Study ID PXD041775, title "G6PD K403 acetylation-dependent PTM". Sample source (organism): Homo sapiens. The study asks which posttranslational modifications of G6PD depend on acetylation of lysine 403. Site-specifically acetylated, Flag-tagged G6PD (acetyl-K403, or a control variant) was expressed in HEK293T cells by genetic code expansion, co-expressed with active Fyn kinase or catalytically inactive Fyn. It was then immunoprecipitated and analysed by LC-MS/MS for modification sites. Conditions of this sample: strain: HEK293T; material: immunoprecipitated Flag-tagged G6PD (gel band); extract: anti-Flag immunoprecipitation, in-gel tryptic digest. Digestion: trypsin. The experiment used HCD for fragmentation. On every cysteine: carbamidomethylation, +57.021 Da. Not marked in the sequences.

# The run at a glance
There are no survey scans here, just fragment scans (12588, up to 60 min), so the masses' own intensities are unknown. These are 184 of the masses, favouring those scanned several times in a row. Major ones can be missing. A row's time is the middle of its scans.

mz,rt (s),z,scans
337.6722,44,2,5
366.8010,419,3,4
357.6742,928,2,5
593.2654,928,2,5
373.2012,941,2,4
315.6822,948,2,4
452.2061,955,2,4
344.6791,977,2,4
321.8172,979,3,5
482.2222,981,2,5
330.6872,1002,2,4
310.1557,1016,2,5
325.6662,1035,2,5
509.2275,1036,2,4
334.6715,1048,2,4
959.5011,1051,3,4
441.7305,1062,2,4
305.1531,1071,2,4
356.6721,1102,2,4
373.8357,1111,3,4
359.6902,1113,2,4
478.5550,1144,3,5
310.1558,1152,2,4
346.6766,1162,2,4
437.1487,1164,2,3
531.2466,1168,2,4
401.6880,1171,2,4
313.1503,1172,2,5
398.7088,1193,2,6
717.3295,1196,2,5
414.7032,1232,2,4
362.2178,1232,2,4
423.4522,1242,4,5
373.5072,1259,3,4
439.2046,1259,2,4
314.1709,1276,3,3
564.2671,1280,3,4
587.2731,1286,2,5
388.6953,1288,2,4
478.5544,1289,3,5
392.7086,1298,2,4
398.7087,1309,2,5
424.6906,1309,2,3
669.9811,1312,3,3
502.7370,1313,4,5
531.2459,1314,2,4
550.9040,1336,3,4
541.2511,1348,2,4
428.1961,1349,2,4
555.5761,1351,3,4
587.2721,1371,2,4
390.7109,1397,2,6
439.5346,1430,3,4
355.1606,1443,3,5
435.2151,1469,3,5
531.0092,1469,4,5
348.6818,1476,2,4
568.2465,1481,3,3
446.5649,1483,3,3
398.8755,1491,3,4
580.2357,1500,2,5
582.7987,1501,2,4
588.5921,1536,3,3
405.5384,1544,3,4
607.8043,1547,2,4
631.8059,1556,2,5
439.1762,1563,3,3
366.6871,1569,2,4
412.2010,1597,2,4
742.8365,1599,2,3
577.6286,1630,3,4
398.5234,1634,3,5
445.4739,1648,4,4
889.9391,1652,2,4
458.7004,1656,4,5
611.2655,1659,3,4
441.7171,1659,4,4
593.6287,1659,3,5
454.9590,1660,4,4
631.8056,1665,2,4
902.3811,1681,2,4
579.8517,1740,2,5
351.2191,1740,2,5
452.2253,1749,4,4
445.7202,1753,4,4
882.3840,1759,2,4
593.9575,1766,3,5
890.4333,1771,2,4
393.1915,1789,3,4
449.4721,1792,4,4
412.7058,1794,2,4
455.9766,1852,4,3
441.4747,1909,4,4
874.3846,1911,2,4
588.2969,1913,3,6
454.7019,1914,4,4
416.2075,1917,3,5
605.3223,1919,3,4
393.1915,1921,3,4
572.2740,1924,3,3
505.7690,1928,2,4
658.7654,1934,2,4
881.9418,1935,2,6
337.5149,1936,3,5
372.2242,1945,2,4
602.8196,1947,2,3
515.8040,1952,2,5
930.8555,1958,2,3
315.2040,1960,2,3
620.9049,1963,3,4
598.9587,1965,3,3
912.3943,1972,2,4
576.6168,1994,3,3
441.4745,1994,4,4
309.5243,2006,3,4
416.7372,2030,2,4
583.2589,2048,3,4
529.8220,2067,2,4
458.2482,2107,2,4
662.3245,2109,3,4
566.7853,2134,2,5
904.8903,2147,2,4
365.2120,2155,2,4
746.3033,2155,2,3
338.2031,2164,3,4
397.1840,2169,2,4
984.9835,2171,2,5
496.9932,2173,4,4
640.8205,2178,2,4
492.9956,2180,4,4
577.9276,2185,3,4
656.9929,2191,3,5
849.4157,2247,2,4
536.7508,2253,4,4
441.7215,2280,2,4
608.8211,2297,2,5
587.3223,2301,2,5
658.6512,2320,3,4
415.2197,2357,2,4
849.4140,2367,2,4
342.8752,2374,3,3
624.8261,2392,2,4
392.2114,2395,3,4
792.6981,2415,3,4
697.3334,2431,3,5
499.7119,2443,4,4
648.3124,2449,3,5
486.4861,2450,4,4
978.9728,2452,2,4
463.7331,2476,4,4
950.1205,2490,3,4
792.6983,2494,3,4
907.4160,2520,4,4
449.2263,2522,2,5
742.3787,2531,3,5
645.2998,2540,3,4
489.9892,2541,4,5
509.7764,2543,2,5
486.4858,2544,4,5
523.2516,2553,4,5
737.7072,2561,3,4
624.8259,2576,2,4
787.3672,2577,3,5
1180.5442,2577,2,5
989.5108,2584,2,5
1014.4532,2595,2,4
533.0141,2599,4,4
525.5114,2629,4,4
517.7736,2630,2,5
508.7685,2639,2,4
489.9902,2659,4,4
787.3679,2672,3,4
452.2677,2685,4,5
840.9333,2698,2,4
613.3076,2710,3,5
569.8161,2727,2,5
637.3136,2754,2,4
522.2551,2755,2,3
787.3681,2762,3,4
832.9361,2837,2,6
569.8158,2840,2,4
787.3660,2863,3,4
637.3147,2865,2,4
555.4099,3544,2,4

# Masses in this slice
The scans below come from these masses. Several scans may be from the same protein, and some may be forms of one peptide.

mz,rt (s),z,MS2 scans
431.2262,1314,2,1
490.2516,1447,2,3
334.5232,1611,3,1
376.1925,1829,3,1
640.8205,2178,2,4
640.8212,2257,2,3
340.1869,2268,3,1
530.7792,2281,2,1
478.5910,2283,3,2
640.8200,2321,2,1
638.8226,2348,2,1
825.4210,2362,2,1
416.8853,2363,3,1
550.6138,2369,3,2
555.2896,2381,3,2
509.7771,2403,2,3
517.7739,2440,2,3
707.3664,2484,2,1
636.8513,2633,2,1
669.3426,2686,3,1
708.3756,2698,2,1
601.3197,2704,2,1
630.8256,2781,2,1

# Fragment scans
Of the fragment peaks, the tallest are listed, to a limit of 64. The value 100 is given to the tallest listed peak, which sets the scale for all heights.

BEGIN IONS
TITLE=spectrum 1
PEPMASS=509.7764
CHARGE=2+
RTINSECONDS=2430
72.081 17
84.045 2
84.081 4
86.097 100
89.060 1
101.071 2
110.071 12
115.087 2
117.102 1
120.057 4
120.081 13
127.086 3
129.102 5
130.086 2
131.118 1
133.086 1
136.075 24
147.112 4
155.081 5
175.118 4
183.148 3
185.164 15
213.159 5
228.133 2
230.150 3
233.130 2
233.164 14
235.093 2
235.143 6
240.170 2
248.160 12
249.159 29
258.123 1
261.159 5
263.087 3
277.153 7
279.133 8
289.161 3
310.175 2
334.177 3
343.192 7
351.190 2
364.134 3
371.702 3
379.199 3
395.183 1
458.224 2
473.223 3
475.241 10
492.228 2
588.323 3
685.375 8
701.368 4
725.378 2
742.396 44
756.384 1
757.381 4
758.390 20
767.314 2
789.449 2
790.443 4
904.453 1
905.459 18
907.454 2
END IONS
Matched peaks: none made
Match: no confident match

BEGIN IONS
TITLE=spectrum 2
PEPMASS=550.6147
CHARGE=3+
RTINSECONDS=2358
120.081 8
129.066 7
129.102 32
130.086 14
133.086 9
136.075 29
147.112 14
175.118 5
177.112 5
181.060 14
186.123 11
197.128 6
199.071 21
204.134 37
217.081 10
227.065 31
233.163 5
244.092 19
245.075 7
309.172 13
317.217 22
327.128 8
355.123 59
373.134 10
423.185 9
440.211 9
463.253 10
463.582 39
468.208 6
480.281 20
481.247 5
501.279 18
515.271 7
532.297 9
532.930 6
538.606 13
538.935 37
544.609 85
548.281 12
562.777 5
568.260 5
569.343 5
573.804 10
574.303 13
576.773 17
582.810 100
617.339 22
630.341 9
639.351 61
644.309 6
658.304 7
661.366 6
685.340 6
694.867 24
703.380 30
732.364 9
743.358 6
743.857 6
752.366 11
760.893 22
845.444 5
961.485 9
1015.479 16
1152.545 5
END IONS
Matched peaks: 129.102 [y1-18], 130.086 [y1-17], 136.075 [Imm-Y], 147.112 [y1], 186.123 [y2-18], 204.134 [y2], 217.081 [a2], 227.065 [b2-18], 244.092 [internal DQ], 245.075 [b2], 309.172 [y5^2+], 317.217 [y3], 355.123 [b3-18], 373.134 [b3], 463.253 [y4-17], 468.208 [b4-18], 480.281 [y4], 501.279 [y8^2+], 544.609 [precursor-18^3+], 548.281 [internal YRID], 573.804 [y9-18^2+], 574.303 [y9-18^2+ iso1], 576.773 [b9-18^2+], 582.810 [y9^2+], 617.339 [y5], 630.341 [y10-18^2+], 639.351 [y10^2+], 658.304 [b10-18^2+], 694.867 [y11-17^2+], 703.380 [y11^2+], 732.364 [y6], 743.358 [b12-18^2+], 743.857 [b12-18^2+ iso1], 752.366 [b12^2+], 760.893 [y12^2+], 845.444 [y7], 1015.479 [b8-18], 1152.545 [b9-18]
Match: EDQIYRIDHYLGK [0.99]

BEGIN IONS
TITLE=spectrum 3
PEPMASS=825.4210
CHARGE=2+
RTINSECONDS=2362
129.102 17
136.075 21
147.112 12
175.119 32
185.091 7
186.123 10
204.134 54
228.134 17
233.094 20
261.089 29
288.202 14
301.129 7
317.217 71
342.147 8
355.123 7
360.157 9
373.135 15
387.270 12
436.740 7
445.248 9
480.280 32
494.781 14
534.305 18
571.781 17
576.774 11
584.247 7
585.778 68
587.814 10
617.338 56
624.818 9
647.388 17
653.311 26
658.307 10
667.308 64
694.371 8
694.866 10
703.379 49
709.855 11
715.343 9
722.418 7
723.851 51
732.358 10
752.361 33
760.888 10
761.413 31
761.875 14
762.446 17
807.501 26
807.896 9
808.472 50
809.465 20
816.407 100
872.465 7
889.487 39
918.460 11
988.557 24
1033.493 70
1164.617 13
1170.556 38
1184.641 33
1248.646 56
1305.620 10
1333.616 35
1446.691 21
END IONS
Same neutral mass as scan 2, at another charge and at about the same time. The peaks in common include scan 2's y1, y2, y3, y4, y5, y6, y11^2+ and y12^2+.
Matched peaks: 129.102 [y1-18], 136.075 [Imm-Y], 147.112 [y1], 186.123 [y2-18], 204.134 [y2], 301.129 [internal HY], 317.217 [y3], 355.123 [b3-18], 373.135 [b3], 480.280 [y4], 576.774 [b9-18^2+], 585.778 [b9^2+], 617.338 [y5], 658.307 [b10-18^2+], 667.308 [b10^2+], 694.371 [y11-18^2+], 694.866 [y11-17^2+], 703.379 [y11^2+], 715.343 [y6-17], 723.851 [b11^2+], 732.358 [y6], 752.361 [b12^2+], 760.888 [y12^2+], 816.407 [precursor-18^2+], 918.460 [b7], 1033.493 [b8], 1164.617 [y9], 1170.556 [b9], 1305.620 [a10], 1333.616 [b10], 1446.691 [b11]
Match: EDQIYRIDHYLGK [0.99]

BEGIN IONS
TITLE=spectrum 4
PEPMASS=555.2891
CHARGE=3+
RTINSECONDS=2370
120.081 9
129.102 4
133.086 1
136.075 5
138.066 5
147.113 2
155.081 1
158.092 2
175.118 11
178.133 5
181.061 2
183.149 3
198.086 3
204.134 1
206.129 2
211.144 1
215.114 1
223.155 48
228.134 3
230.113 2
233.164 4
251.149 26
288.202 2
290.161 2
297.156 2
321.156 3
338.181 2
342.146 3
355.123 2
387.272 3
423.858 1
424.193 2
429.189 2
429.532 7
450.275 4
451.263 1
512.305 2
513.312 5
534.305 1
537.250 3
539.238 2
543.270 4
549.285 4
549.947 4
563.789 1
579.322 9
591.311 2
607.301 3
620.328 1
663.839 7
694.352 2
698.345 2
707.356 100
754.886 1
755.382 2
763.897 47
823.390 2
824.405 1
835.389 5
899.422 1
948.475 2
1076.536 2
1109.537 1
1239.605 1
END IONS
Matched peaks: 120.081 [Imm-F], 136.075 [Imm-Y], 158.092 [y1-17], 175.118 [y1], 223.155 [a2], 251.149 [b2], 290.161 [y4^2+], 321.156 [y2-17], 338.181 [b3], 451.263 [y3], 543.270 [b9^2+], 549.285 [precursor-18^3+], 563.789 [y8^2+], 579.322 [y4], 607.301 [b10^2+], 620.328 [y9^2+], 663.839 [b11^2+], 694.352 [y5], 698.345 [y11-18^2+], 707.356 [y11^2+], 754.886 [y12-18^2+], 755.382 [y12-17^2+], 763.897 [y12^2+], 823.390 [y6], 1109.537 [y8-17]
Match: HISSLFREDQIYR [0.99]

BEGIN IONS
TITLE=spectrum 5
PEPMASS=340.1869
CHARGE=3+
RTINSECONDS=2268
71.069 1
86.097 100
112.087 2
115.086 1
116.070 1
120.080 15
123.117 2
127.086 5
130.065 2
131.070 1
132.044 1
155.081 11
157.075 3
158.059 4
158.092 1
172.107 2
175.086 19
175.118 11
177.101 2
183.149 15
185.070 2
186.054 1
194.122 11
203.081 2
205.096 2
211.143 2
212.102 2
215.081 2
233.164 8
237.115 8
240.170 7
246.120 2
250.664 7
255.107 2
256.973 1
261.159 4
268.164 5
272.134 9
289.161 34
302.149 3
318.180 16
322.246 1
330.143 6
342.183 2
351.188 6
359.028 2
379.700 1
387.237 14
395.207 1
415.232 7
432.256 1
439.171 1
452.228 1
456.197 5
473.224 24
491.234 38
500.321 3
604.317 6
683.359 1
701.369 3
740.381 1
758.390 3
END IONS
Matched peaks: 86.097 [Imm-L/I], 112.087 [Imm-R-17], 120.080 [Imm-F], 127.086 [internal GP-28], 155.081 [internal GP], 158.092 [y1-17], 175.118 [y1], 177.101 [internal FG-28], 183.149 [internal PI-28], 205.096 [internal FG], 211.143 [internal PI], 233.164 [a2], 246.120 [y3^2+], 261.159 [b2], 268.164 [internal GPI], 272.134 [y2-17], 289.161 [y2], 302.149 [internal FGP], 318.180 [b3], 351.188 [y5^2+], 379.700 [y6^2+], 387.237 [a4], 415.232 [b4], 473.224 [y3-18], 491.234 [y3], 604.317 [y4], 701.369 [y5], 758.390 [y6]
Match: IFGPIW[+15.9949]NR [0.90]

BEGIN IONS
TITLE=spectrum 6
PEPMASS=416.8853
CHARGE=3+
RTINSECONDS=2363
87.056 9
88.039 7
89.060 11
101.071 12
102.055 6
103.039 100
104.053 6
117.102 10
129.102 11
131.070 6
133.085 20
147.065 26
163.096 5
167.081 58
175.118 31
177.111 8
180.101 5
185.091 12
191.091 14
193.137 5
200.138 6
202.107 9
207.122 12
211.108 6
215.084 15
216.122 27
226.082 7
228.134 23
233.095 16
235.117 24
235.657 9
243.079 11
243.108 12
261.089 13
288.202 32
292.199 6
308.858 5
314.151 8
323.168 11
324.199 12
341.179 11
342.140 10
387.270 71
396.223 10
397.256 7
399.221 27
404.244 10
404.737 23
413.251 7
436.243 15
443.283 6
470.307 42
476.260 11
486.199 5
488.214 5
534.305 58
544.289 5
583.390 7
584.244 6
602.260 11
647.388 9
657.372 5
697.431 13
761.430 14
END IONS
Matched peaks: 87.056 [Imm-N], 101.071 [Imm-Q], 102.055 [a1], 104.053 [Imm-M], 175.118 [y1], 233.095 [a2], 243.079 [b2-18], 261.089 [b2], 288.202 [y2], 292.199 [y5-64^2+], 324.199 [y5^2+], 387.270 [y3], 470.307 [y4-64], 488.214 [b4], 534.305 [y4], 583.390 [y5-64], 584.244 [b5-18], 602.260 [b5], 647.388 [y5], 697.431 [y6-64], 761.430 [y6]
Match: EMVQNLM[+15.9949]VLR [0.99]

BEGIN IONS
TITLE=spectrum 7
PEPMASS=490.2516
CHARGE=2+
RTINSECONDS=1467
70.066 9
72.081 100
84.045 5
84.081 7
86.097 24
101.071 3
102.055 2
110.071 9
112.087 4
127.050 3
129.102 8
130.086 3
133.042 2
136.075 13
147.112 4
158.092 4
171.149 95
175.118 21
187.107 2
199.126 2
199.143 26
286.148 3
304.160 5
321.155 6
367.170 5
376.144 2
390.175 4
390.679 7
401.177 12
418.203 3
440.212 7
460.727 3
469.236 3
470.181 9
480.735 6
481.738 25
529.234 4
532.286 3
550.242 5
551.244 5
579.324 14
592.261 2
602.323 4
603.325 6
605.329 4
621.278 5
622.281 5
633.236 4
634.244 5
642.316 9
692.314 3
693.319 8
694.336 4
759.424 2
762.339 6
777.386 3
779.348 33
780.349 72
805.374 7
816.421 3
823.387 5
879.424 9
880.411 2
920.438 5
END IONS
Relative to scan 4, the neutral mass is about 684.36 Da lighter. Recurring here: scan 4's y1, y4, y5 and y6.
Matched peaks: 84.045 [Imm-E-18], 86.097 [Imm-L/I], 101.071 [Imm-Q], 102.055 [Imm-E], 112.087 [Imm-R-17], 136.075 [Imm-Y], 158.092 [y1-17], 175.118 [y1], 286.148 [b2], 321.155 [y2-17], 401.177 [b3], 481.738 [precursor-17^2+], 529.234 [b4], 579.324 [y4], 642.316 [b5], 694.336 [y5], 777.386 [a6], 805.374 [b6], 823.387 [y6]
Match: REDQIYR [0.98]

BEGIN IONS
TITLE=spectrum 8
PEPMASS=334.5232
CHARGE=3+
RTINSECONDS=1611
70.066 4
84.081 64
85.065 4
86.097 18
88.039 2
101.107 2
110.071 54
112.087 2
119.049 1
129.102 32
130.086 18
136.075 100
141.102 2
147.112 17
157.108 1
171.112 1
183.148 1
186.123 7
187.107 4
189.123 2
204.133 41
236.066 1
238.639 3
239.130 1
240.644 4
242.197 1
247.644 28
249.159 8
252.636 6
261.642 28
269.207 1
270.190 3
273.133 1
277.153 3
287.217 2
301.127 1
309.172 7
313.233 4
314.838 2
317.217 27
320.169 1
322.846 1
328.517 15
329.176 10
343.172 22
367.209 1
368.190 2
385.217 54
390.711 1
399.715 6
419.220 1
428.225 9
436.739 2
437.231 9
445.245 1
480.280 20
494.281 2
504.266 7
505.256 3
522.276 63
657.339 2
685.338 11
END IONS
Against scan 2, the neutral mass is about 648.27 Da lighter. Shared peaks include scan 2's y1, y2, y3, y4 and y5^2+. Moved by the same mass, divided by the ion's charge: scan 2's b12^2+ to 428.225 (b7^2+ here).
Matched peaks: 84.081 [Imm-K-17], 86.097 [Imm-L/I], 88.039 [Imm-D], 101.107 [Imm-K], 110.071 [Imm-H], 112.087 [Imm-R-17], 129.102 [y1-18], 130.086 [y1-17], 136.075 [Imm-Y], 147.112 [y1], 171.112 [internal LG], 186.123 [y2-18], 187.107 [y2-17], 204.133 [y2], 240.644 [y4^2+], 242.197 [a2], 249.159 [internal YL-28], 252.636 [b4-18^2+], 261.642 [b4^2+], 270.190 [b2], 273.133 [internal HY-28], 277.153 [internal YL], 301.127 [internal HY], 309.172 [y5^2+], 317.217 [y3], 328.517 [precursor-18^3+], 343.172 [b5^2+], 367.209 [b3-18], 368.190 [b3-17], 385.217 [b3], 390.711 [b6-18^2+], 399.715 [b6^2+], 419.220 [b7-18^2+], 428.225 [b7^2+], 480.280 [y4], 494.281 [a4], 504.266 [b4-18], 522.276 [b4], 657.339 [a5], 685.338 [b5]
Match: RIDHYLGK [0.99]

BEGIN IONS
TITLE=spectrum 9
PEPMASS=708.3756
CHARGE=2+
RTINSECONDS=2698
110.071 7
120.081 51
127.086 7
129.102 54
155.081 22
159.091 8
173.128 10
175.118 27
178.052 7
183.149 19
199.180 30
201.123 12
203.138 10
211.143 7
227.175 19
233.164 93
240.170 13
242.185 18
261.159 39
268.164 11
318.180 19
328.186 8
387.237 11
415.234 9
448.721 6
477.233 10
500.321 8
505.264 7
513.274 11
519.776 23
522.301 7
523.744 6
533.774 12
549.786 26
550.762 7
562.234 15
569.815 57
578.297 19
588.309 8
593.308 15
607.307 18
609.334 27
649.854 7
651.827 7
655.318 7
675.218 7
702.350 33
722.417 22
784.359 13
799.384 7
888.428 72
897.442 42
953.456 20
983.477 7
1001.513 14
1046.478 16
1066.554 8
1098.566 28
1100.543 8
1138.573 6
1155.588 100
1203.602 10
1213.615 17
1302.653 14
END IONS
Relative to scan 5, the neutral mass is about 397.20 Da heavier. Recurring here: that scan's b2, b3 and b4. Moved by the same mass, divided by the ion's charge: that scan's y3 to 888.428 (y7 here), y4 to 1001.513 (y8 here), y5 to 1098.566 (y9 here), y5^2+ to 549.786 (y9^2+ here), y6 to 1155.588 (y10 here).
Matched peaks: 120.081 [Imm-F], 127.086 [internal GP-28], 155.081 [internal GP], 159.091 [Imm-W], 183.149 [internal PI-28], 203.138 [y2], 211.143 [internal PI], 233.164 [a2], 261.159 [b2], 268.164 [internal GPI], 318.180 [b3], 387.237 [a4], 415.234 [b4], 549.786 [y9^2+], 578.297 [y10^2+], 588.309 [y5], 607.307 [b10^2+], 651.827 [y11^2+], 702.350 [y6], 888.428 [y7], 1001.513 [y8], 1098.566 [y9], 1155.588 [y10], 1213.615 [b10], 1302.653 [y11]
Match: IFGPIWNRDNIA [0.99]

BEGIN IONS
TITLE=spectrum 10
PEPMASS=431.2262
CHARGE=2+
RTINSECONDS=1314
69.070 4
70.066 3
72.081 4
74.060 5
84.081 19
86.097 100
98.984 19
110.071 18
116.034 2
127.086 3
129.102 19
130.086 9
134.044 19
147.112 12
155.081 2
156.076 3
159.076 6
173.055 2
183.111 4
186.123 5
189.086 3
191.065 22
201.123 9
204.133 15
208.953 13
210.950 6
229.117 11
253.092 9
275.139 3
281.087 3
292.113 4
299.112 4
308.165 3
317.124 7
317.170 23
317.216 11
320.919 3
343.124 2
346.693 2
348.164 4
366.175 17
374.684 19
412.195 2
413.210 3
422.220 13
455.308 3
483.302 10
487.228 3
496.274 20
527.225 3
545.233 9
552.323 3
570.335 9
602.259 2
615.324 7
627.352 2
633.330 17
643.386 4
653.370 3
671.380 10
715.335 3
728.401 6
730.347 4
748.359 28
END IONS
Matched peaks: none made
Match: no reliable match

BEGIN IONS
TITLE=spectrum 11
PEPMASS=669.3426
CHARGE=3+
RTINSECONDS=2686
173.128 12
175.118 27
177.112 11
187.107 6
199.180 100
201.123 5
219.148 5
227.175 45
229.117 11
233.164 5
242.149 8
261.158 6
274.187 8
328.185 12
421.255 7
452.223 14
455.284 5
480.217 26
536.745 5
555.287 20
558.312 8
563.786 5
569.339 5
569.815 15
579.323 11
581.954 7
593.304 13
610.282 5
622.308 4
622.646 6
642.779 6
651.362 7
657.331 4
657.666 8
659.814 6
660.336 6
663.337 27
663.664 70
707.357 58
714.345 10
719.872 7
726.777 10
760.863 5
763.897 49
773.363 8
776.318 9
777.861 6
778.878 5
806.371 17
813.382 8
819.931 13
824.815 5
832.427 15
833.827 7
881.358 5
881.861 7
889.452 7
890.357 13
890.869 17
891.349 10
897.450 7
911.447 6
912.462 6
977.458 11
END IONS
Matched peaks: 175.118 [y1], 201.123 [a2], 229.117 [b2], 233.164 [internal LF-28], 242.149 [internal QI], 261.158 [internal LF], 452.223 [a4], 480.217 [b4], 555.287 [y13^3+], 563.786 [y8^2+], 579.323 [y4], 593.304 [b5], 663.337 [precursor-18^3+], 663.664 [precursor-17^3+], 707.357 [y11^2+], 714.345 [b12^2+], 763.897 [y12^2+], 806.371 [y6-17], 832.427 [y13^2+], 889.452 [y14^2+]
Match: LS[+27.9949]NHISSLFREDQIYR [0.20] or [+27.9949]-LSNHISSLFREDQIYR [0.20]

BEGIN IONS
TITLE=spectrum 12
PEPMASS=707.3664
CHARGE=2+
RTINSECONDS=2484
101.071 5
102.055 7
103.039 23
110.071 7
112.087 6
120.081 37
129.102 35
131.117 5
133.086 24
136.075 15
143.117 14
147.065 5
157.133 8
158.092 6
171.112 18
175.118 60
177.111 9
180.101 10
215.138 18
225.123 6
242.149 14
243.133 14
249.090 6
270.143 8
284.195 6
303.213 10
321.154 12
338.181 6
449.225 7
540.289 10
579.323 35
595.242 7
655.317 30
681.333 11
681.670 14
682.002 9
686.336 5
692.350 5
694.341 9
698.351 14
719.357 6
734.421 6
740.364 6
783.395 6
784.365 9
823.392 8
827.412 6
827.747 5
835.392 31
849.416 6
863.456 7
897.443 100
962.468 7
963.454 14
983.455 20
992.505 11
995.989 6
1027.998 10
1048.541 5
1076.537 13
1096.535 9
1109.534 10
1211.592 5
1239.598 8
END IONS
Compared with scan 4, the neutral mass is about 250.13 Da lighter. The peaks in common include that scan's y1, y4 and y6.
Matched peaks: 101.071 [Imm-Q], 102.055 [Imm-E], 112.087 [Imm-R-17], 120.081 [Imm-F], 136.075 [Imm-Y], 158.092 [y1-17], 175.118 [y1], 270.143 [b3-18], 321.154 [y2-17], 338.181 [y2], 579.323 [y4], 698.351 [precursor-18^2+], 823.392 [y6], 835.392 [b7], 962.468 [y7-17], 963.454 [b8], 1048.541 [a9], 1076.537 [b9], 1109.534 [y8-17], 1239.598 [b10]
Match: SSLFREDQIYR [0.90]

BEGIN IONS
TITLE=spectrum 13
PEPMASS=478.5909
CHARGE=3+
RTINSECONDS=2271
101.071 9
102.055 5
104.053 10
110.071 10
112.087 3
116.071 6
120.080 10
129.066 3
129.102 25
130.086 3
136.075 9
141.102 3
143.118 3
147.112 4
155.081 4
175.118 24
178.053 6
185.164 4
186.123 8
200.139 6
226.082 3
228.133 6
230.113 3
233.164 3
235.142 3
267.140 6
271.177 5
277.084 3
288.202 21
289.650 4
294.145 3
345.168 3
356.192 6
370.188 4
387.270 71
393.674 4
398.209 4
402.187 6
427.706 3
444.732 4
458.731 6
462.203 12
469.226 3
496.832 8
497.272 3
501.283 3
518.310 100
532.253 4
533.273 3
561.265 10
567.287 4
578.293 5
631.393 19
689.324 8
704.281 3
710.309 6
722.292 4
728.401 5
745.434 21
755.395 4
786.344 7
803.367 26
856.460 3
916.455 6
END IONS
Relative to scan 6, the neutral mass is about 185.12 Da heavier. The peaks in common include that scan's y1, y2 and y3.
Matched peaks: 101.071 [Imm-Q], 102.055 [Imm-E], 104.053 [Imm-M], 112.087 [Imm-R-17], 175.118 [y1], 186.123 [b2], 200.139 [internal VQ-28], 228.133 [internal VQ], 271.177 [y2-17], 277.084 [internal EM[+15.9949]], 288.202 [y2], 345.168 [b6^2+], 356.192 [internal QNL], 387.270 [y3], 393.674 [b7-17^2+], 402.187 [b7^2+], 458.731 [b8^2+], 462.203 [b4], 497.272 [b5-64], 501.283 [y4-17], 518.310 [y4], 533.273 [a5], 561.265 [b5], 631.393 [y5], 689.324 [b6], 728.401 [y6-17], 745.434 [y6], 786.344 [b7-17], 803.367 [b7], 856.460 [y7-17], 916.455 [b8]
Match: GKEM[+15.9949]VQNLMVLR [0.98]

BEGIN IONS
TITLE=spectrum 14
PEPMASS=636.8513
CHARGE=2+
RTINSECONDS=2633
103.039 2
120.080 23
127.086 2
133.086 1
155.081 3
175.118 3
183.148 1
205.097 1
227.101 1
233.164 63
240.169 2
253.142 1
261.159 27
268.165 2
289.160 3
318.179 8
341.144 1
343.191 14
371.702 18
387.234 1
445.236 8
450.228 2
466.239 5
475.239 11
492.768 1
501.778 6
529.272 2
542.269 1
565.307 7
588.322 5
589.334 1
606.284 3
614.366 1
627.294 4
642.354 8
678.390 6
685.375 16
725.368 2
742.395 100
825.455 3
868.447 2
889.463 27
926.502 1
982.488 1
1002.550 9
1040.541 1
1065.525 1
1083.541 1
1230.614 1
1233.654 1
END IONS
Matched peaks: 120.080 [Imm-F], 127.086 [internal GP-28], 155.081 [internal GP], 175.118 [y1], 205.097 [internal FG], 233.164 [internal IF-28], 253.142 [b2-18], 261.159 [internal IF], 268.165 [internal GPI], 289.160 [y2], 318.179 [internal IFG], 343.191 [b6^2+], 371.702 [y6^2+], 445.236 [y7^2+], 475.239 [y3], 492.768 [b8^2+], 501.778 [y8^2+], 588.322 [b5], 685.375 [b6], 725.368 [y6-17], 742.395 [y6], 889.463 [y7], 1002.550 [y8]
Match: NRIFGPIWNR [0.99]

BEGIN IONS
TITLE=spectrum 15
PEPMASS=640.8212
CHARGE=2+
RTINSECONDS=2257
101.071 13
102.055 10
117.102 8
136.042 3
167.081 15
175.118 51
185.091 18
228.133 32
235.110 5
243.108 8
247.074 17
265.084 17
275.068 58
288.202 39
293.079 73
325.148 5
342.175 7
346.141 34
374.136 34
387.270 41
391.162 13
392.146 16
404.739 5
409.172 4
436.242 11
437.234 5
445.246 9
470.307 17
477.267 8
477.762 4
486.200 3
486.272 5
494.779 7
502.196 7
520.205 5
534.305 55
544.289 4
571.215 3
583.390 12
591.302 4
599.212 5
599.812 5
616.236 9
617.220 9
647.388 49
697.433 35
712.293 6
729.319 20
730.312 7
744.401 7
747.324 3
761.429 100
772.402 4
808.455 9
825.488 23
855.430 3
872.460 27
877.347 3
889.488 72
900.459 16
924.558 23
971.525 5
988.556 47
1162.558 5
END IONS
Against scan 6, the neutral mass is about 31.99 Da heavier. Shared peaks include scan 6's y1, y2, y3, y4, y5 and y6. Shifted by that mass: scan 6's b2 to 293.079, b4 to 520.205.
Matched peaks: 101.071 [Imm-Q], 102.055 [a1], 175.118 [y1], 228.133 [internal VQ], 243.108 [internal QN], 265.084 [a2], 275.068 [b2-18], 288.202 [y2], 293.079 [b2], 342.175 [internal VQN], 374.136 [b3-18], 387.270 [y3], 391.162 [internal M[+31.9898]VQ], 392.146 [b3], 445.246 [y7^2+], 470.307 [y4-64], 486.272 [y8-17^2+], 494.779 [y8^2+], 502.196 [b4-18], 520.205 [b4], 534.305 [y4], 583.390 [y5-64], 616.236 [b5-18], 617.220 [b5-17], 647.388 [y5], 697.433 [y6-64], 729.319 [b6-18], 744.401 [y6-17], 747.324 [b6], 761.429 [y6], 825.488 [y7-64], 872.460 [y7-17], 877.347 [b7-17], 889.488 [y7], 924.558 [y8-64], 971.525 [y8-17], 988.556 [y8]
Match: EM[+31.9898]VQNLM[+15.9949]VLR [0.90]

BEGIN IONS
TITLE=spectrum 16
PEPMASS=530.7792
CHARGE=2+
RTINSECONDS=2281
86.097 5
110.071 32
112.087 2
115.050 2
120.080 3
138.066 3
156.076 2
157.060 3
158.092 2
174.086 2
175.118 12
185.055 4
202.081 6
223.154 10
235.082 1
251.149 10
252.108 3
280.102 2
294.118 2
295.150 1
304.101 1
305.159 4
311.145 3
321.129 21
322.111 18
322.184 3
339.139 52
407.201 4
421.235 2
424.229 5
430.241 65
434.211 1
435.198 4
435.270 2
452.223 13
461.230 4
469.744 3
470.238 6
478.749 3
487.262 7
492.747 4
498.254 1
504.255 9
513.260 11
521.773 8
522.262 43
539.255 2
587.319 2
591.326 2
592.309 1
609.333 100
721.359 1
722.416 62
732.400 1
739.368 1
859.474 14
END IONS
Matched peaks: 86.097 [Imm-L/I], 110.071 [Imm-H], 112.087 [Imm-R-17], 120.080 [Imm-F], 158.092 [y1-17], 174.086 [a2], 175.118 [y1], 185.055 [b2-17], 202.081 [b2], 223.154 [internal HI-28], 251.149 [internal HI], 252.108 [internal NH], 305.159 [y2-17], 311.145 [a3], 321.129 [b3-18], 322.111 [b3-17], 322.184 [y2], 339.139 [b3], 421.235 [y7-18^2+], 424.229 [a4], 430.241 [y7^2+], 434.211 [b4-18], 435.198 [b4-17], 435.270 [y3], 452.223 [b4], 478.749 [y8-17^2+], 487.262 [y8^2+], 521.773 [precursor-18^2+], 522.262 [precursor-17^2+], 539.255 [b5], 591.326 [y5-18], 592.309 [y5-17], 609.333 [y5], 721.359 [b7-18], 722.416 [y6], 739.368 [b7], 859.474 [y7]
Match: SNHISSLFR [0.99]

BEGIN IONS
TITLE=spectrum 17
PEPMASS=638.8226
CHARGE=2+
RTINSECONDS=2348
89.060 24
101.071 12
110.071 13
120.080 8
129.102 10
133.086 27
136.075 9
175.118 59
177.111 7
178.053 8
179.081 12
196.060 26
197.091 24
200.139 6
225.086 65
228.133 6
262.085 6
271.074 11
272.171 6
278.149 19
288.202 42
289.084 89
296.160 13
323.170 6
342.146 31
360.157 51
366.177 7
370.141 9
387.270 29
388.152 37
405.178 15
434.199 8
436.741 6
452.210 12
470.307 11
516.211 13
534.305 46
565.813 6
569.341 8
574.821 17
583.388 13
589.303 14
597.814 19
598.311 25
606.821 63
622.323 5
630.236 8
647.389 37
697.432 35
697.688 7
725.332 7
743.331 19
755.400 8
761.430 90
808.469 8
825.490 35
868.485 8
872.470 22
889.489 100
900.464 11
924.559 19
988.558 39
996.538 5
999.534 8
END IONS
Against scan 6, the neutral mass is about 28.00 Da heavier. Recurring here: that scan's y1, y2, y3, y4, y5 and y6. Moved by the same mass: that scan's b2 to 289.084, b4 to 516.211.
Matched peaks: 101.071 [Imm-Q], 175.118 [y1], 200.139 [internal VQ-28], 228.133 [internal VQ], 271.074 [b2-18], 288.202 [y2], 289.084 [b2], 360.157 [a3], 370.141 [b3-18], 387.270 [y3], 388.152 [b3], 470.307 [y4-64], 516.211 [b4], 534.305 [y4], 583.388 [y5-64], 606.821 [precursor-64^2+], 647.389 [y5], 697.432 [y6-64], 725.332 [b6-18], 743.331 [b6], 761.430 [y6], 825.490 [y7-64], 872.470 [y7-17], 889.489 [y7], 924.559 [y8-64], 988.558 [y8]
Match: [+27.9949]-EMVQNLM[+15.9949]VLR [0.90]

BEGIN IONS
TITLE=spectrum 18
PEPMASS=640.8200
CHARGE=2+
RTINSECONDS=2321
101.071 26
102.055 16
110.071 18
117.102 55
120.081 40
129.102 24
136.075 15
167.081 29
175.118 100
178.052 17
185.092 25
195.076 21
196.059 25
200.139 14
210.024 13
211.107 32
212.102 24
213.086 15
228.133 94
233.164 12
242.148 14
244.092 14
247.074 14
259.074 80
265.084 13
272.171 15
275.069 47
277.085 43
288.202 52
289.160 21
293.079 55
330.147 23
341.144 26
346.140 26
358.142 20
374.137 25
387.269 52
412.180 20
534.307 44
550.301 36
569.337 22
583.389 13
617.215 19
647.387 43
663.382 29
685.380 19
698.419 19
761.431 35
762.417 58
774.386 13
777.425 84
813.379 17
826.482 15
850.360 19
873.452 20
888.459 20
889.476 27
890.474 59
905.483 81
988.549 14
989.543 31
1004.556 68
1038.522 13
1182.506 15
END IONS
The same precursor as scan 15. A modification may sit on another residue here, which would move the fragments between the two sites. Recurring here: scan 15's y1, y2 and y3.
Matched peaks: 101.071 [Imm-Q], 102.055 [a1], 175.118 [y1], 213.086 [b2-64], 259.074 [b2-18], 277.085 [b2], 288.202 [y2], 358.142 [b3-18], 387.269 [y3], 550.301 [y4], 663.382 [y5], 777.425 [y6], 888.459 [y7-17], 905.483 [y7], 1004.556 [y8]
Match: EM[+15.9949]VQNLM[+31.9898]VLR [0.90]

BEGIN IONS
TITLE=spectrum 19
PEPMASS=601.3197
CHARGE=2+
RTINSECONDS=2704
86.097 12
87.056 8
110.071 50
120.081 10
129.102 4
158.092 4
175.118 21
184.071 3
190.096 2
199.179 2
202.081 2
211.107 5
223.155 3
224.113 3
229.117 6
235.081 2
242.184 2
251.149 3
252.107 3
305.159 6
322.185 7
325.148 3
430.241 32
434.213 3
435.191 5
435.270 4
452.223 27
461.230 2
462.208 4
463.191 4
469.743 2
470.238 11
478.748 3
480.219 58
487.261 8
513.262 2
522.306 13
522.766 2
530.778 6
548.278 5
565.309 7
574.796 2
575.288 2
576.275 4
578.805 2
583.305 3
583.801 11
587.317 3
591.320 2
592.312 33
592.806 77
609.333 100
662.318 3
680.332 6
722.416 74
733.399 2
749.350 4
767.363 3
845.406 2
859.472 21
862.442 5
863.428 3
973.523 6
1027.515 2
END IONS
Relative to scan 16, the neutral mass is about 141.08 Da heavier. Shared peaks include scan 16's y1, y2, y3, y5, y6, y7, y7^2+ and y8^2+. Shifted by that mass: scan 16's b3 to 480.219 (b4 here), b5 to 680.332 (b6 here).
Matched peaks: 86.097 [Imm-L/I], 87.056 [Imm-N], 110.071 [Imm-H], 120.081 [Imm-F], 158.092 [y1-17], 175.118 [y1], 184.071 [internal SN-18], 202.081 [internal SN], 211.107 [b2-18], 223.155 [internal HI-28], 224.113 [internal NH-28], 229.117 [b2], 251.149 [internal HI], 252.107 [internal NH], 305.159 [y2-17], 322.185 [y2], 325.148 [b3-18], 430.241 [y7^2+], 435.270 [y3], 452.223 [a4], 462.208 [b4-18], 463.191 [b4-17], 478.748 [y8-17^2+], 480.219 [b4], 487.261 [y8^2+], 522.306 [y4], 530.778 [y9^2+], 575.288 [b5-18], 576.275 [b5-17], 591.320 [y5-18], 592.312 [precursor-18^2+], 592.806 [precursor-17^2+], 609.333 [y5], 662.318 [b6-18], 680.332 [b6], 722.416 [y6], 749.350 [b7-18], 767.363 [b7], 859.472 [y7], 862.442 [b8-18], 863.428 [b8-17], 973.523 [y8], 1027.515 [b9]
Match: [+27.9949]-LSNHISSLFR [0.85]

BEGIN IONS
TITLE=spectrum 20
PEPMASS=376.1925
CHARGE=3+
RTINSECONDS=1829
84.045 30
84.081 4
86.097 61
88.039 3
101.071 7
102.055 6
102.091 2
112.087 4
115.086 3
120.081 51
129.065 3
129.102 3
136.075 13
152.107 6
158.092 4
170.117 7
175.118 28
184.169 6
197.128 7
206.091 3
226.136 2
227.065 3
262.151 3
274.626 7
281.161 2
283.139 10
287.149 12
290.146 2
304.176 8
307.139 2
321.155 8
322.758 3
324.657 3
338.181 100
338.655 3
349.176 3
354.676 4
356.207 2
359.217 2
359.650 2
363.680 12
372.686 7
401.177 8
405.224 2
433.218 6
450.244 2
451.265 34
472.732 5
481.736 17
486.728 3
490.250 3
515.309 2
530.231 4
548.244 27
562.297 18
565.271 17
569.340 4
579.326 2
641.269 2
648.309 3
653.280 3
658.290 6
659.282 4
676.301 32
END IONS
Against scan 7, the neutral mass is about 147.07 Da heavier. The peaks in common include scan 7's y1 and y4. Moved by the same mass: scan 7's b2 to 433.218 (b3 here), b3 to 548.244 (b4 here), b4 to 676.301 (b5 here).
Matched peaks: 84.045 [Imm-E-18], 86.097 [Imm-L/I], 88.039 [Imm-D], 101.071 [Imm-Q], 102.055 [Imm-E], 112.087 [Imm-R-17], 120.081 [Imm-F], 136.075 [Imm-Y], 158.092 [y1-17], 175.118 [y1], 226.136 [y3^2+], 274.626 [b4^2+], 287.149 [b2-17], 304.176 [b2], 321.155 [y2-17], 338.181 [y2], 338.655 [b5^2+], 401.177 [internal RED], 405.224 [a3], 433.218 [b3], 451.265 [y3], 481.736 [y7-17^2+], 490.250 [y7^2+], 530.231 [b4-18], 548.244 [b4], 562.297 [y4-17], 579.326 [y4], 648.309 [a5], 658.290 [b5-18], 659.282 [b5-17], 676.301 [b5]
Match: FREDQIYR [0.99]

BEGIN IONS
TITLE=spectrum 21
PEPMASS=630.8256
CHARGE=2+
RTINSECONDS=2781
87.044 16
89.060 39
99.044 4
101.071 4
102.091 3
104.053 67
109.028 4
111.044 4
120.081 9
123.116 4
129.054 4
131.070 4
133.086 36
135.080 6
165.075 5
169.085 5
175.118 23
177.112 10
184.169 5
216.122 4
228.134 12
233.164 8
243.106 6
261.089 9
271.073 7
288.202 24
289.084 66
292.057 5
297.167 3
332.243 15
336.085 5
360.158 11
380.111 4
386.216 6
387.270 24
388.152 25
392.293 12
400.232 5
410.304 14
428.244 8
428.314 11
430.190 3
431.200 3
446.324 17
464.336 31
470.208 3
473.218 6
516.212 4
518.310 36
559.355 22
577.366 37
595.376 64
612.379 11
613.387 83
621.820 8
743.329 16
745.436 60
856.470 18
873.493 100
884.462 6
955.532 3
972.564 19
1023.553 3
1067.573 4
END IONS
Relative to scan 17, this peptide measures about 15.99 Da lighter. Recurring here: scan 17's b2, b3, b4, b6, y1, y2 and y3. Moved by the same mass: scan 17's y4 to 518.310, y6 to 745.436, y7 to 873.493, y8 to 972.564.
Matched peaks: 101.071 [Imm-Q], 104.053 [Imm-M], 175.118 [y1], 228.134 [internal VQ], 243.106 [internal QN], 261.089 [a2], 271.073 [b2-18], 288.202 [y2], 289.084 [b2], 360.158 [a3], 387.270 [y3], 388.152 [b3], 473.218 [internal MVQN], 516.212 [b4], 518.310 [y4], 621.820 [precursor-18^2+], 743.329 [b6], 745.436 [y6], 856.470 [y7-17], 873.493 [y7], 955.532 [y8-17], 972.564 [y8]
Match: [+27.9949]-EMVQNLMVLR [0.90]

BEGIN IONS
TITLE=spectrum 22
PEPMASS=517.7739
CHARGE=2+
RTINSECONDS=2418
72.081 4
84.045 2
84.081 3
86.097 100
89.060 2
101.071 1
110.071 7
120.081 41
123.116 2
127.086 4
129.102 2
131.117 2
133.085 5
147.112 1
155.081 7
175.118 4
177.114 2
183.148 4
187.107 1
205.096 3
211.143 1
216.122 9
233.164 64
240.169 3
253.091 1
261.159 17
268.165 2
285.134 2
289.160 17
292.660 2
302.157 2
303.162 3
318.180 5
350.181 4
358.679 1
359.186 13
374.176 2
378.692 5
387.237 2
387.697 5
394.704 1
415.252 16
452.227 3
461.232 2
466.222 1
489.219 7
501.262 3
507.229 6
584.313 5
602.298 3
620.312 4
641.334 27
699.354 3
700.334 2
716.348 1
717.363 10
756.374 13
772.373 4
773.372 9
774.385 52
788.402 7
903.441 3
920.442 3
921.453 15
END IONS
Relative to scan 5, this peptide measures about 15.99 Da heavier. The peaks in common include that scan's b2, b3, y1 and y2. Shifted by that mass, divided by the ion's charge: that scan's y3 to 507.229, y4 to 620.312, y5 to 717.363, y5^2+ to 359.186, y6 to 774.385.
Matched peaks: 86.097 [Imm-L/I], 120.081 [Imm-F], 127.086 [internal GP-28], 155.081 [internal GP], 175.118 [y1], 183.148 [internal PI-28], 205.096 [internal FG], 211.143 [internal PI], 233.164 [a2], 261.159 [b2], 268.165 [internal GPI], 289.160 [y2], 318.180 [b3], 359.186 [y5^2+], 387.697 [y6^2+], 461.232 [y7^2+], 489.219 [y3-18], 507.229 [y3], 602.298 [y4-18], 620.312 [y4], 700.334 [y5-17], 717.363 [y5], 774.385 [y6], 921.453 [y7]
Match: IFGPIW[+31.9898]NR [0.90]

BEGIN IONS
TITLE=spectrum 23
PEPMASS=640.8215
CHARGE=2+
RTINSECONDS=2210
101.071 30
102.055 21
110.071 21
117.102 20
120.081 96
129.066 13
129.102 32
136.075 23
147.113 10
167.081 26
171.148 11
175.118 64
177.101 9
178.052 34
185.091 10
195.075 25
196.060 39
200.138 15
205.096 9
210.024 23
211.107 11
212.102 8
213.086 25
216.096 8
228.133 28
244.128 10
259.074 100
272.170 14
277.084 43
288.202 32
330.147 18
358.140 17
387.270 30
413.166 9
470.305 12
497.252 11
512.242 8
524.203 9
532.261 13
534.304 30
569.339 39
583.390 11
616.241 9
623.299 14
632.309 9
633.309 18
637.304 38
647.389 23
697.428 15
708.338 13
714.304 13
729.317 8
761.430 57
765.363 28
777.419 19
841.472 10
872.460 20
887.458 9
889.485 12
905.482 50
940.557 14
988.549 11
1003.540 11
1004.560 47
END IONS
The same precursor as scan 15. A modification may sit on another residue here, which would move the fragments between the two sites. The peaks in common include that scan's y1, y2 and y3.
Matched peaks: 101.071 [Imm-Q], 102.055 [a1], 175.118 [y1], 213.086 [b2-64], 259.074 [b2-18], 277.084 [b2], 288.202 [y2], 358.140 [b3-18], 387.270 [y3], 632.309 [precursor-17^2+], 714.304 [b6-17], 777.419 [y6], 905.482 [y7], 1004.560 [y8]
Match: EM[+15.9949]VQNLM[+31.9898]VLR [0.90]

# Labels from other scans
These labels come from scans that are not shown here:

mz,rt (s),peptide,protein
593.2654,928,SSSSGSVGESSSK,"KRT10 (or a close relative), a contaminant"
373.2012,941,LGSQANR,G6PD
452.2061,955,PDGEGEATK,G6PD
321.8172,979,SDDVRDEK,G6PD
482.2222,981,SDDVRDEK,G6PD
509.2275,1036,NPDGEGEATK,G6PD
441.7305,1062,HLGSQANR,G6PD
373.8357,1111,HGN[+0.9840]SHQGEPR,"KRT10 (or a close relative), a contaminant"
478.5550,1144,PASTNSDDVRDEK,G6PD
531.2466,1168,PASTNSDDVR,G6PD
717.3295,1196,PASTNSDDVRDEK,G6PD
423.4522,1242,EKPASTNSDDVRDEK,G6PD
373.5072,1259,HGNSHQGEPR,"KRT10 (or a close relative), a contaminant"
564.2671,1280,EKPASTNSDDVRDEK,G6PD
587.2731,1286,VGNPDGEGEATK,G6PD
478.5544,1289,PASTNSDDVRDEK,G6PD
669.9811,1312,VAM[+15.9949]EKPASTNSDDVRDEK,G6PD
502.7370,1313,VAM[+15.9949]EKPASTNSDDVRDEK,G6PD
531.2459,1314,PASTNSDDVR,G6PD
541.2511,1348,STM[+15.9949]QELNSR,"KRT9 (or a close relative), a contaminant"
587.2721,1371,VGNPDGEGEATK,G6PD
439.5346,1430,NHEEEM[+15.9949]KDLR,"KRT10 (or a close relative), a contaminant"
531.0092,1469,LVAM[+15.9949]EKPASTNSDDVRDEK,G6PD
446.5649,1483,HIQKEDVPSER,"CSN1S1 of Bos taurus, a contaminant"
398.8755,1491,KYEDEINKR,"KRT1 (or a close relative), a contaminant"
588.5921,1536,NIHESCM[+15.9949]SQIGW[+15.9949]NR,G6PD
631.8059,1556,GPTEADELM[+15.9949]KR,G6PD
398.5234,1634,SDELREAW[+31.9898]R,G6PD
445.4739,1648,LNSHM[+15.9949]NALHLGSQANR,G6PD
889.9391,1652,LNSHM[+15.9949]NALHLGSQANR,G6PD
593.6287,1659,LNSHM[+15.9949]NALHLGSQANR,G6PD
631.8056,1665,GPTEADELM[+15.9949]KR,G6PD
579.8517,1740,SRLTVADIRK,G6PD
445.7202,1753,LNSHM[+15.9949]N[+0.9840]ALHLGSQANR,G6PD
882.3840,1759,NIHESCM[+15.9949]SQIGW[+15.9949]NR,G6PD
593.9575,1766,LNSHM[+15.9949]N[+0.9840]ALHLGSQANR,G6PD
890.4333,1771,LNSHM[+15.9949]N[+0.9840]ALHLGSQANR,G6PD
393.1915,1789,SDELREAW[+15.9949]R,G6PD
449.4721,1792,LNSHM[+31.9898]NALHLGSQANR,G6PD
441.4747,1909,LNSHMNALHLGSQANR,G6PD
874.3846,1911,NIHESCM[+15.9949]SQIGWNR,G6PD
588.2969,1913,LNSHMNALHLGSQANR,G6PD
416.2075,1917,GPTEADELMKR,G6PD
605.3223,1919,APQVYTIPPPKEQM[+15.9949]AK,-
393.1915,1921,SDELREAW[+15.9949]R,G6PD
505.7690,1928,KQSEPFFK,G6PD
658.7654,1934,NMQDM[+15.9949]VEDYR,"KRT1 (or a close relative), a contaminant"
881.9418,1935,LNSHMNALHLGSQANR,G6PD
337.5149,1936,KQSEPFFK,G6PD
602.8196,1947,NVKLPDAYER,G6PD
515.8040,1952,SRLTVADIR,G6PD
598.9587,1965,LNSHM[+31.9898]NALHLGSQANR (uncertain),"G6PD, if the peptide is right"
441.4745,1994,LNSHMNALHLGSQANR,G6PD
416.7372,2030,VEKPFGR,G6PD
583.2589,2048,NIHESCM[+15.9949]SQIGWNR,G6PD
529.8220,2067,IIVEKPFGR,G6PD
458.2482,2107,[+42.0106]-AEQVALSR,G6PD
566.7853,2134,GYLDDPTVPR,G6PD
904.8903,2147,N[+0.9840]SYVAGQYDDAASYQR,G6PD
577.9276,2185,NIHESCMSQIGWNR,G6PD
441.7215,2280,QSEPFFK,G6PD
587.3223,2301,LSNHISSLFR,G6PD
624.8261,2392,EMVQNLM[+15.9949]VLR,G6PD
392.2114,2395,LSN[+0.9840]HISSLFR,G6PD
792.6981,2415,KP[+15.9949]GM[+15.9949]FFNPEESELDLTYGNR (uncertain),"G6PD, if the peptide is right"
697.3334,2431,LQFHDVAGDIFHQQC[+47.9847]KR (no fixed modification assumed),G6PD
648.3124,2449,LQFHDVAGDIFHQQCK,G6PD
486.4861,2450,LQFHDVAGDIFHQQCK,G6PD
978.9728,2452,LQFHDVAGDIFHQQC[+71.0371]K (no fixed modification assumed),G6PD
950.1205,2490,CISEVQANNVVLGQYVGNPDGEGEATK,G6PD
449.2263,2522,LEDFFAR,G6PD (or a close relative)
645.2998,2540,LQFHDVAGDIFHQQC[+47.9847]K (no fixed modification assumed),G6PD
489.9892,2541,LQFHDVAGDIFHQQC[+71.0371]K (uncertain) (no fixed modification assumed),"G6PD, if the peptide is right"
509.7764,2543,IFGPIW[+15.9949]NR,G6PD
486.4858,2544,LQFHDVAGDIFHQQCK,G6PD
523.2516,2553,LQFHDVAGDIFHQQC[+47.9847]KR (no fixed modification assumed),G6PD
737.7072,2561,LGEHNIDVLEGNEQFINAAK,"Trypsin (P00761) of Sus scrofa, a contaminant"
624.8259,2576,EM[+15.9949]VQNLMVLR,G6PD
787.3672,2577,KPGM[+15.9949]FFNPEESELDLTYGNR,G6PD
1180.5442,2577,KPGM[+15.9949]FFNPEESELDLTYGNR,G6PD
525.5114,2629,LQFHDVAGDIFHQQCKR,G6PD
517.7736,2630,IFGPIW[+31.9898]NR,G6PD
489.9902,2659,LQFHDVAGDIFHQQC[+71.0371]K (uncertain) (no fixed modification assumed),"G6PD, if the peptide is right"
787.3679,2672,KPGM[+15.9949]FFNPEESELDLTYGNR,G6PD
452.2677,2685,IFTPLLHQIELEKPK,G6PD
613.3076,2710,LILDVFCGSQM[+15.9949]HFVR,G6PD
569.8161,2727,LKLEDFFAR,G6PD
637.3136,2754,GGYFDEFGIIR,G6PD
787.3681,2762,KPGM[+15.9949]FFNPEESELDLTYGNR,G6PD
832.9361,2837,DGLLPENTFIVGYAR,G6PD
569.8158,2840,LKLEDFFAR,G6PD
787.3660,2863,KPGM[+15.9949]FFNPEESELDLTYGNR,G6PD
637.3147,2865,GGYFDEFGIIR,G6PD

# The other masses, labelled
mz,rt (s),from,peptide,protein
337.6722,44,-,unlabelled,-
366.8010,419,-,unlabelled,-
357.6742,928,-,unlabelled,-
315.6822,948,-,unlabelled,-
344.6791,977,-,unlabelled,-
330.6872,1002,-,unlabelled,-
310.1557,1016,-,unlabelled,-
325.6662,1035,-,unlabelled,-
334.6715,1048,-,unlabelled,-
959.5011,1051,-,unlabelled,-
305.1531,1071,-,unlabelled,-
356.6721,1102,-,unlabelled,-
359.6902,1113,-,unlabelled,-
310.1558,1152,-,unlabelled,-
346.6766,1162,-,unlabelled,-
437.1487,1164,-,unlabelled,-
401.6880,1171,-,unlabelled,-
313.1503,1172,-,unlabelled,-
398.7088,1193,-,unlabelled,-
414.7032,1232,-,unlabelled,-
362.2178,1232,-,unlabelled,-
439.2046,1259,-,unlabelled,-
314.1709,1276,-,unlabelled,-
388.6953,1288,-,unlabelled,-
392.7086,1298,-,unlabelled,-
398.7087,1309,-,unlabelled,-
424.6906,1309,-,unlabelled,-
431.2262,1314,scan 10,unlabelled,-
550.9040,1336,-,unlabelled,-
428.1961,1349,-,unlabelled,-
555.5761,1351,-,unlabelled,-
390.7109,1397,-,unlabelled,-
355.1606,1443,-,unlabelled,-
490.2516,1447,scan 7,REDQIYR,G6PD
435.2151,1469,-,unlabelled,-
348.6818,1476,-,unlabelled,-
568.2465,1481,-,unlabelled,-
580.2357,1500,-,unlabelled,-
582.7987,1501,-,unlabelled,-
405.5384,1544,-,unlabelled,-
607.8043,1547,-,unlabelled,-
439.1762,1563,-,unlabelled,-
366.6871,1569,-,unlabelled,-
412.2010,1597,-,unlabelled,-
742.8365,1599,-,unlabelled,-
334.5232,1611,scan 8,RIDHYLGK,G6PD
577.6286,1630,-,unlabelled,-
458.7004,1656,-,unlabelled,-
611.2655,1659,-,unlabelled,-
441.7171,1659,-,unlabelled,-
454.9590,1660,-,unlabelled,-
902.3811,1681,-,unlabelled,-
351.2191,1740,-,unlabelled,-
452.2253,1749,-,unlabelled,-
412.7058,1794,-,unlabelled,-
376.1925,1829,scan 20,FREDQIYR,G6PD
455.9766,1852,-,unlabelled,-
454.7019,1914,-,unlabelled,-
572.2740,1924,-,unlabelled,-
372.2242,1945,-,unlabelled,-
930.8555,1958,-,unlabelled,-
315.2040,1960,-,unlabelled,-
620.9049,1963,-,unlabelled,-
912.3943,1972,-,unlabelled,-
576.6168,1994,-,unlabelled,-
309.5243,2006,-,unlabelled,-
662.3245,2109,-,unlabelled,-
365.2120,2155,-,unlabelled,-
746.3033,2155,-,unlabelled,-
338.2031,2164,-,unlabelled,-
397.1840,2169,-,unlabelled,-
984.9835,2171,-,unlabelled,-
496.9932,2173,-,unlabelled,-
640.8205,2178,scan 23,EM[+15.9949]VQNLM[+31.9898]VLR,G6PD
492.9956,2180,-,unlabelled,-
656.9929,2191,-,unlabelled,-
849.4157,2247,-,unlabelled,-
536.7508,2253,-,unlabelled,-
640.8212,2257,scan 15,EM[+31.9898]VQNLM[+15.9949]VLR,G6PD
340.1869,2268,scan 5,IFGPIW[+15.9949]NR,G6PD
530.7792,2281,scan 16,SNHISSLFR,G6PD
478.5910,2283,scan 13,GKEM[+15.9949]VQNLMVLR,G6PD
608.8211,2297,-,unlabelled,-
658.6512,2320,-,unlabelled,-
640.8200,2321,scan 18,EM[+15.9949]VQNLM[+31.9898]VLR,G6PD
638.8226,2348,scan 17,[+27.9949]-EMVQNLM[+15.9949]VLR,G6PD
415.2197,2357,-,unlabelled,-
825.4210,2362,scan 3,EDQIYRIDHYLGK,G6PD
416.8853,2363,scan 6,EMVQNLM[+15.9949]VLR,G6PD
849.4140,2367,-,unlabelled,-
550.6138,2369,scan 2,EDQIYRIDHYLGK,G6PD
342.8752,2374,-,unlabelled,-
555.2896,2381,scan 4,HISSLFREDQIYR,G6PD
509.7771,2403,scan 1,unlabelled,-
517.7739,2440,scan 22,IFGPIW[+31.9898]NR,G6PD
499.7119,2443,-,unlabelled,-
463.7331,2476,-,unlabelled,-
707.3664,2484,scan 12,SSLFREDQIYR,G6PD
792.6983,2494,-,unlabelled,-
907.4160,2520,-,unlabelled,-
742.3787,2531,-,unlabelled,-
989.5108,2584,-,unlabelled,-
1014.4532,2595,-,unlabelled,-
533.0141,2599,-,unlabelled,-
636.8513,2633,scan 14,NRIFGPIWNR,G6PD
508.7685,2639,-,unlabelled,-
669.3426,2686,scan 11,LS[+27.9949]NHISSLFREDQIYR (only a guess),"G6PD, if the peptide is right"
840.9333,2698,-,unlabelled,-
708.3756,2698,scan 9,IFGPIWNRDNIA,G6PD
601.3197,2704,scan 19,[+27.9949]-LSNHISSLFR,G6PD
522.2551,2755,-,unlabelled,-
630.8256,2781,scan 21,[+27.9949]-EMVQNLMVLR,G6PD
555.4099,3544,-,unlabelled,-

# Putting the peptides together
- Scans 2, 3, 4, 5, 6, 7, 8, 9, 12, 13, 14, 15, 16, 17, 18, 19, 20, 21, 22 and 23: 13 peptides of Glucose-6-phosphate 1-dehydrogenase (G6PD, P11413). These scans cover residues 183-215 and 218-231 of its 515 residues. Scan 11 may belong here too.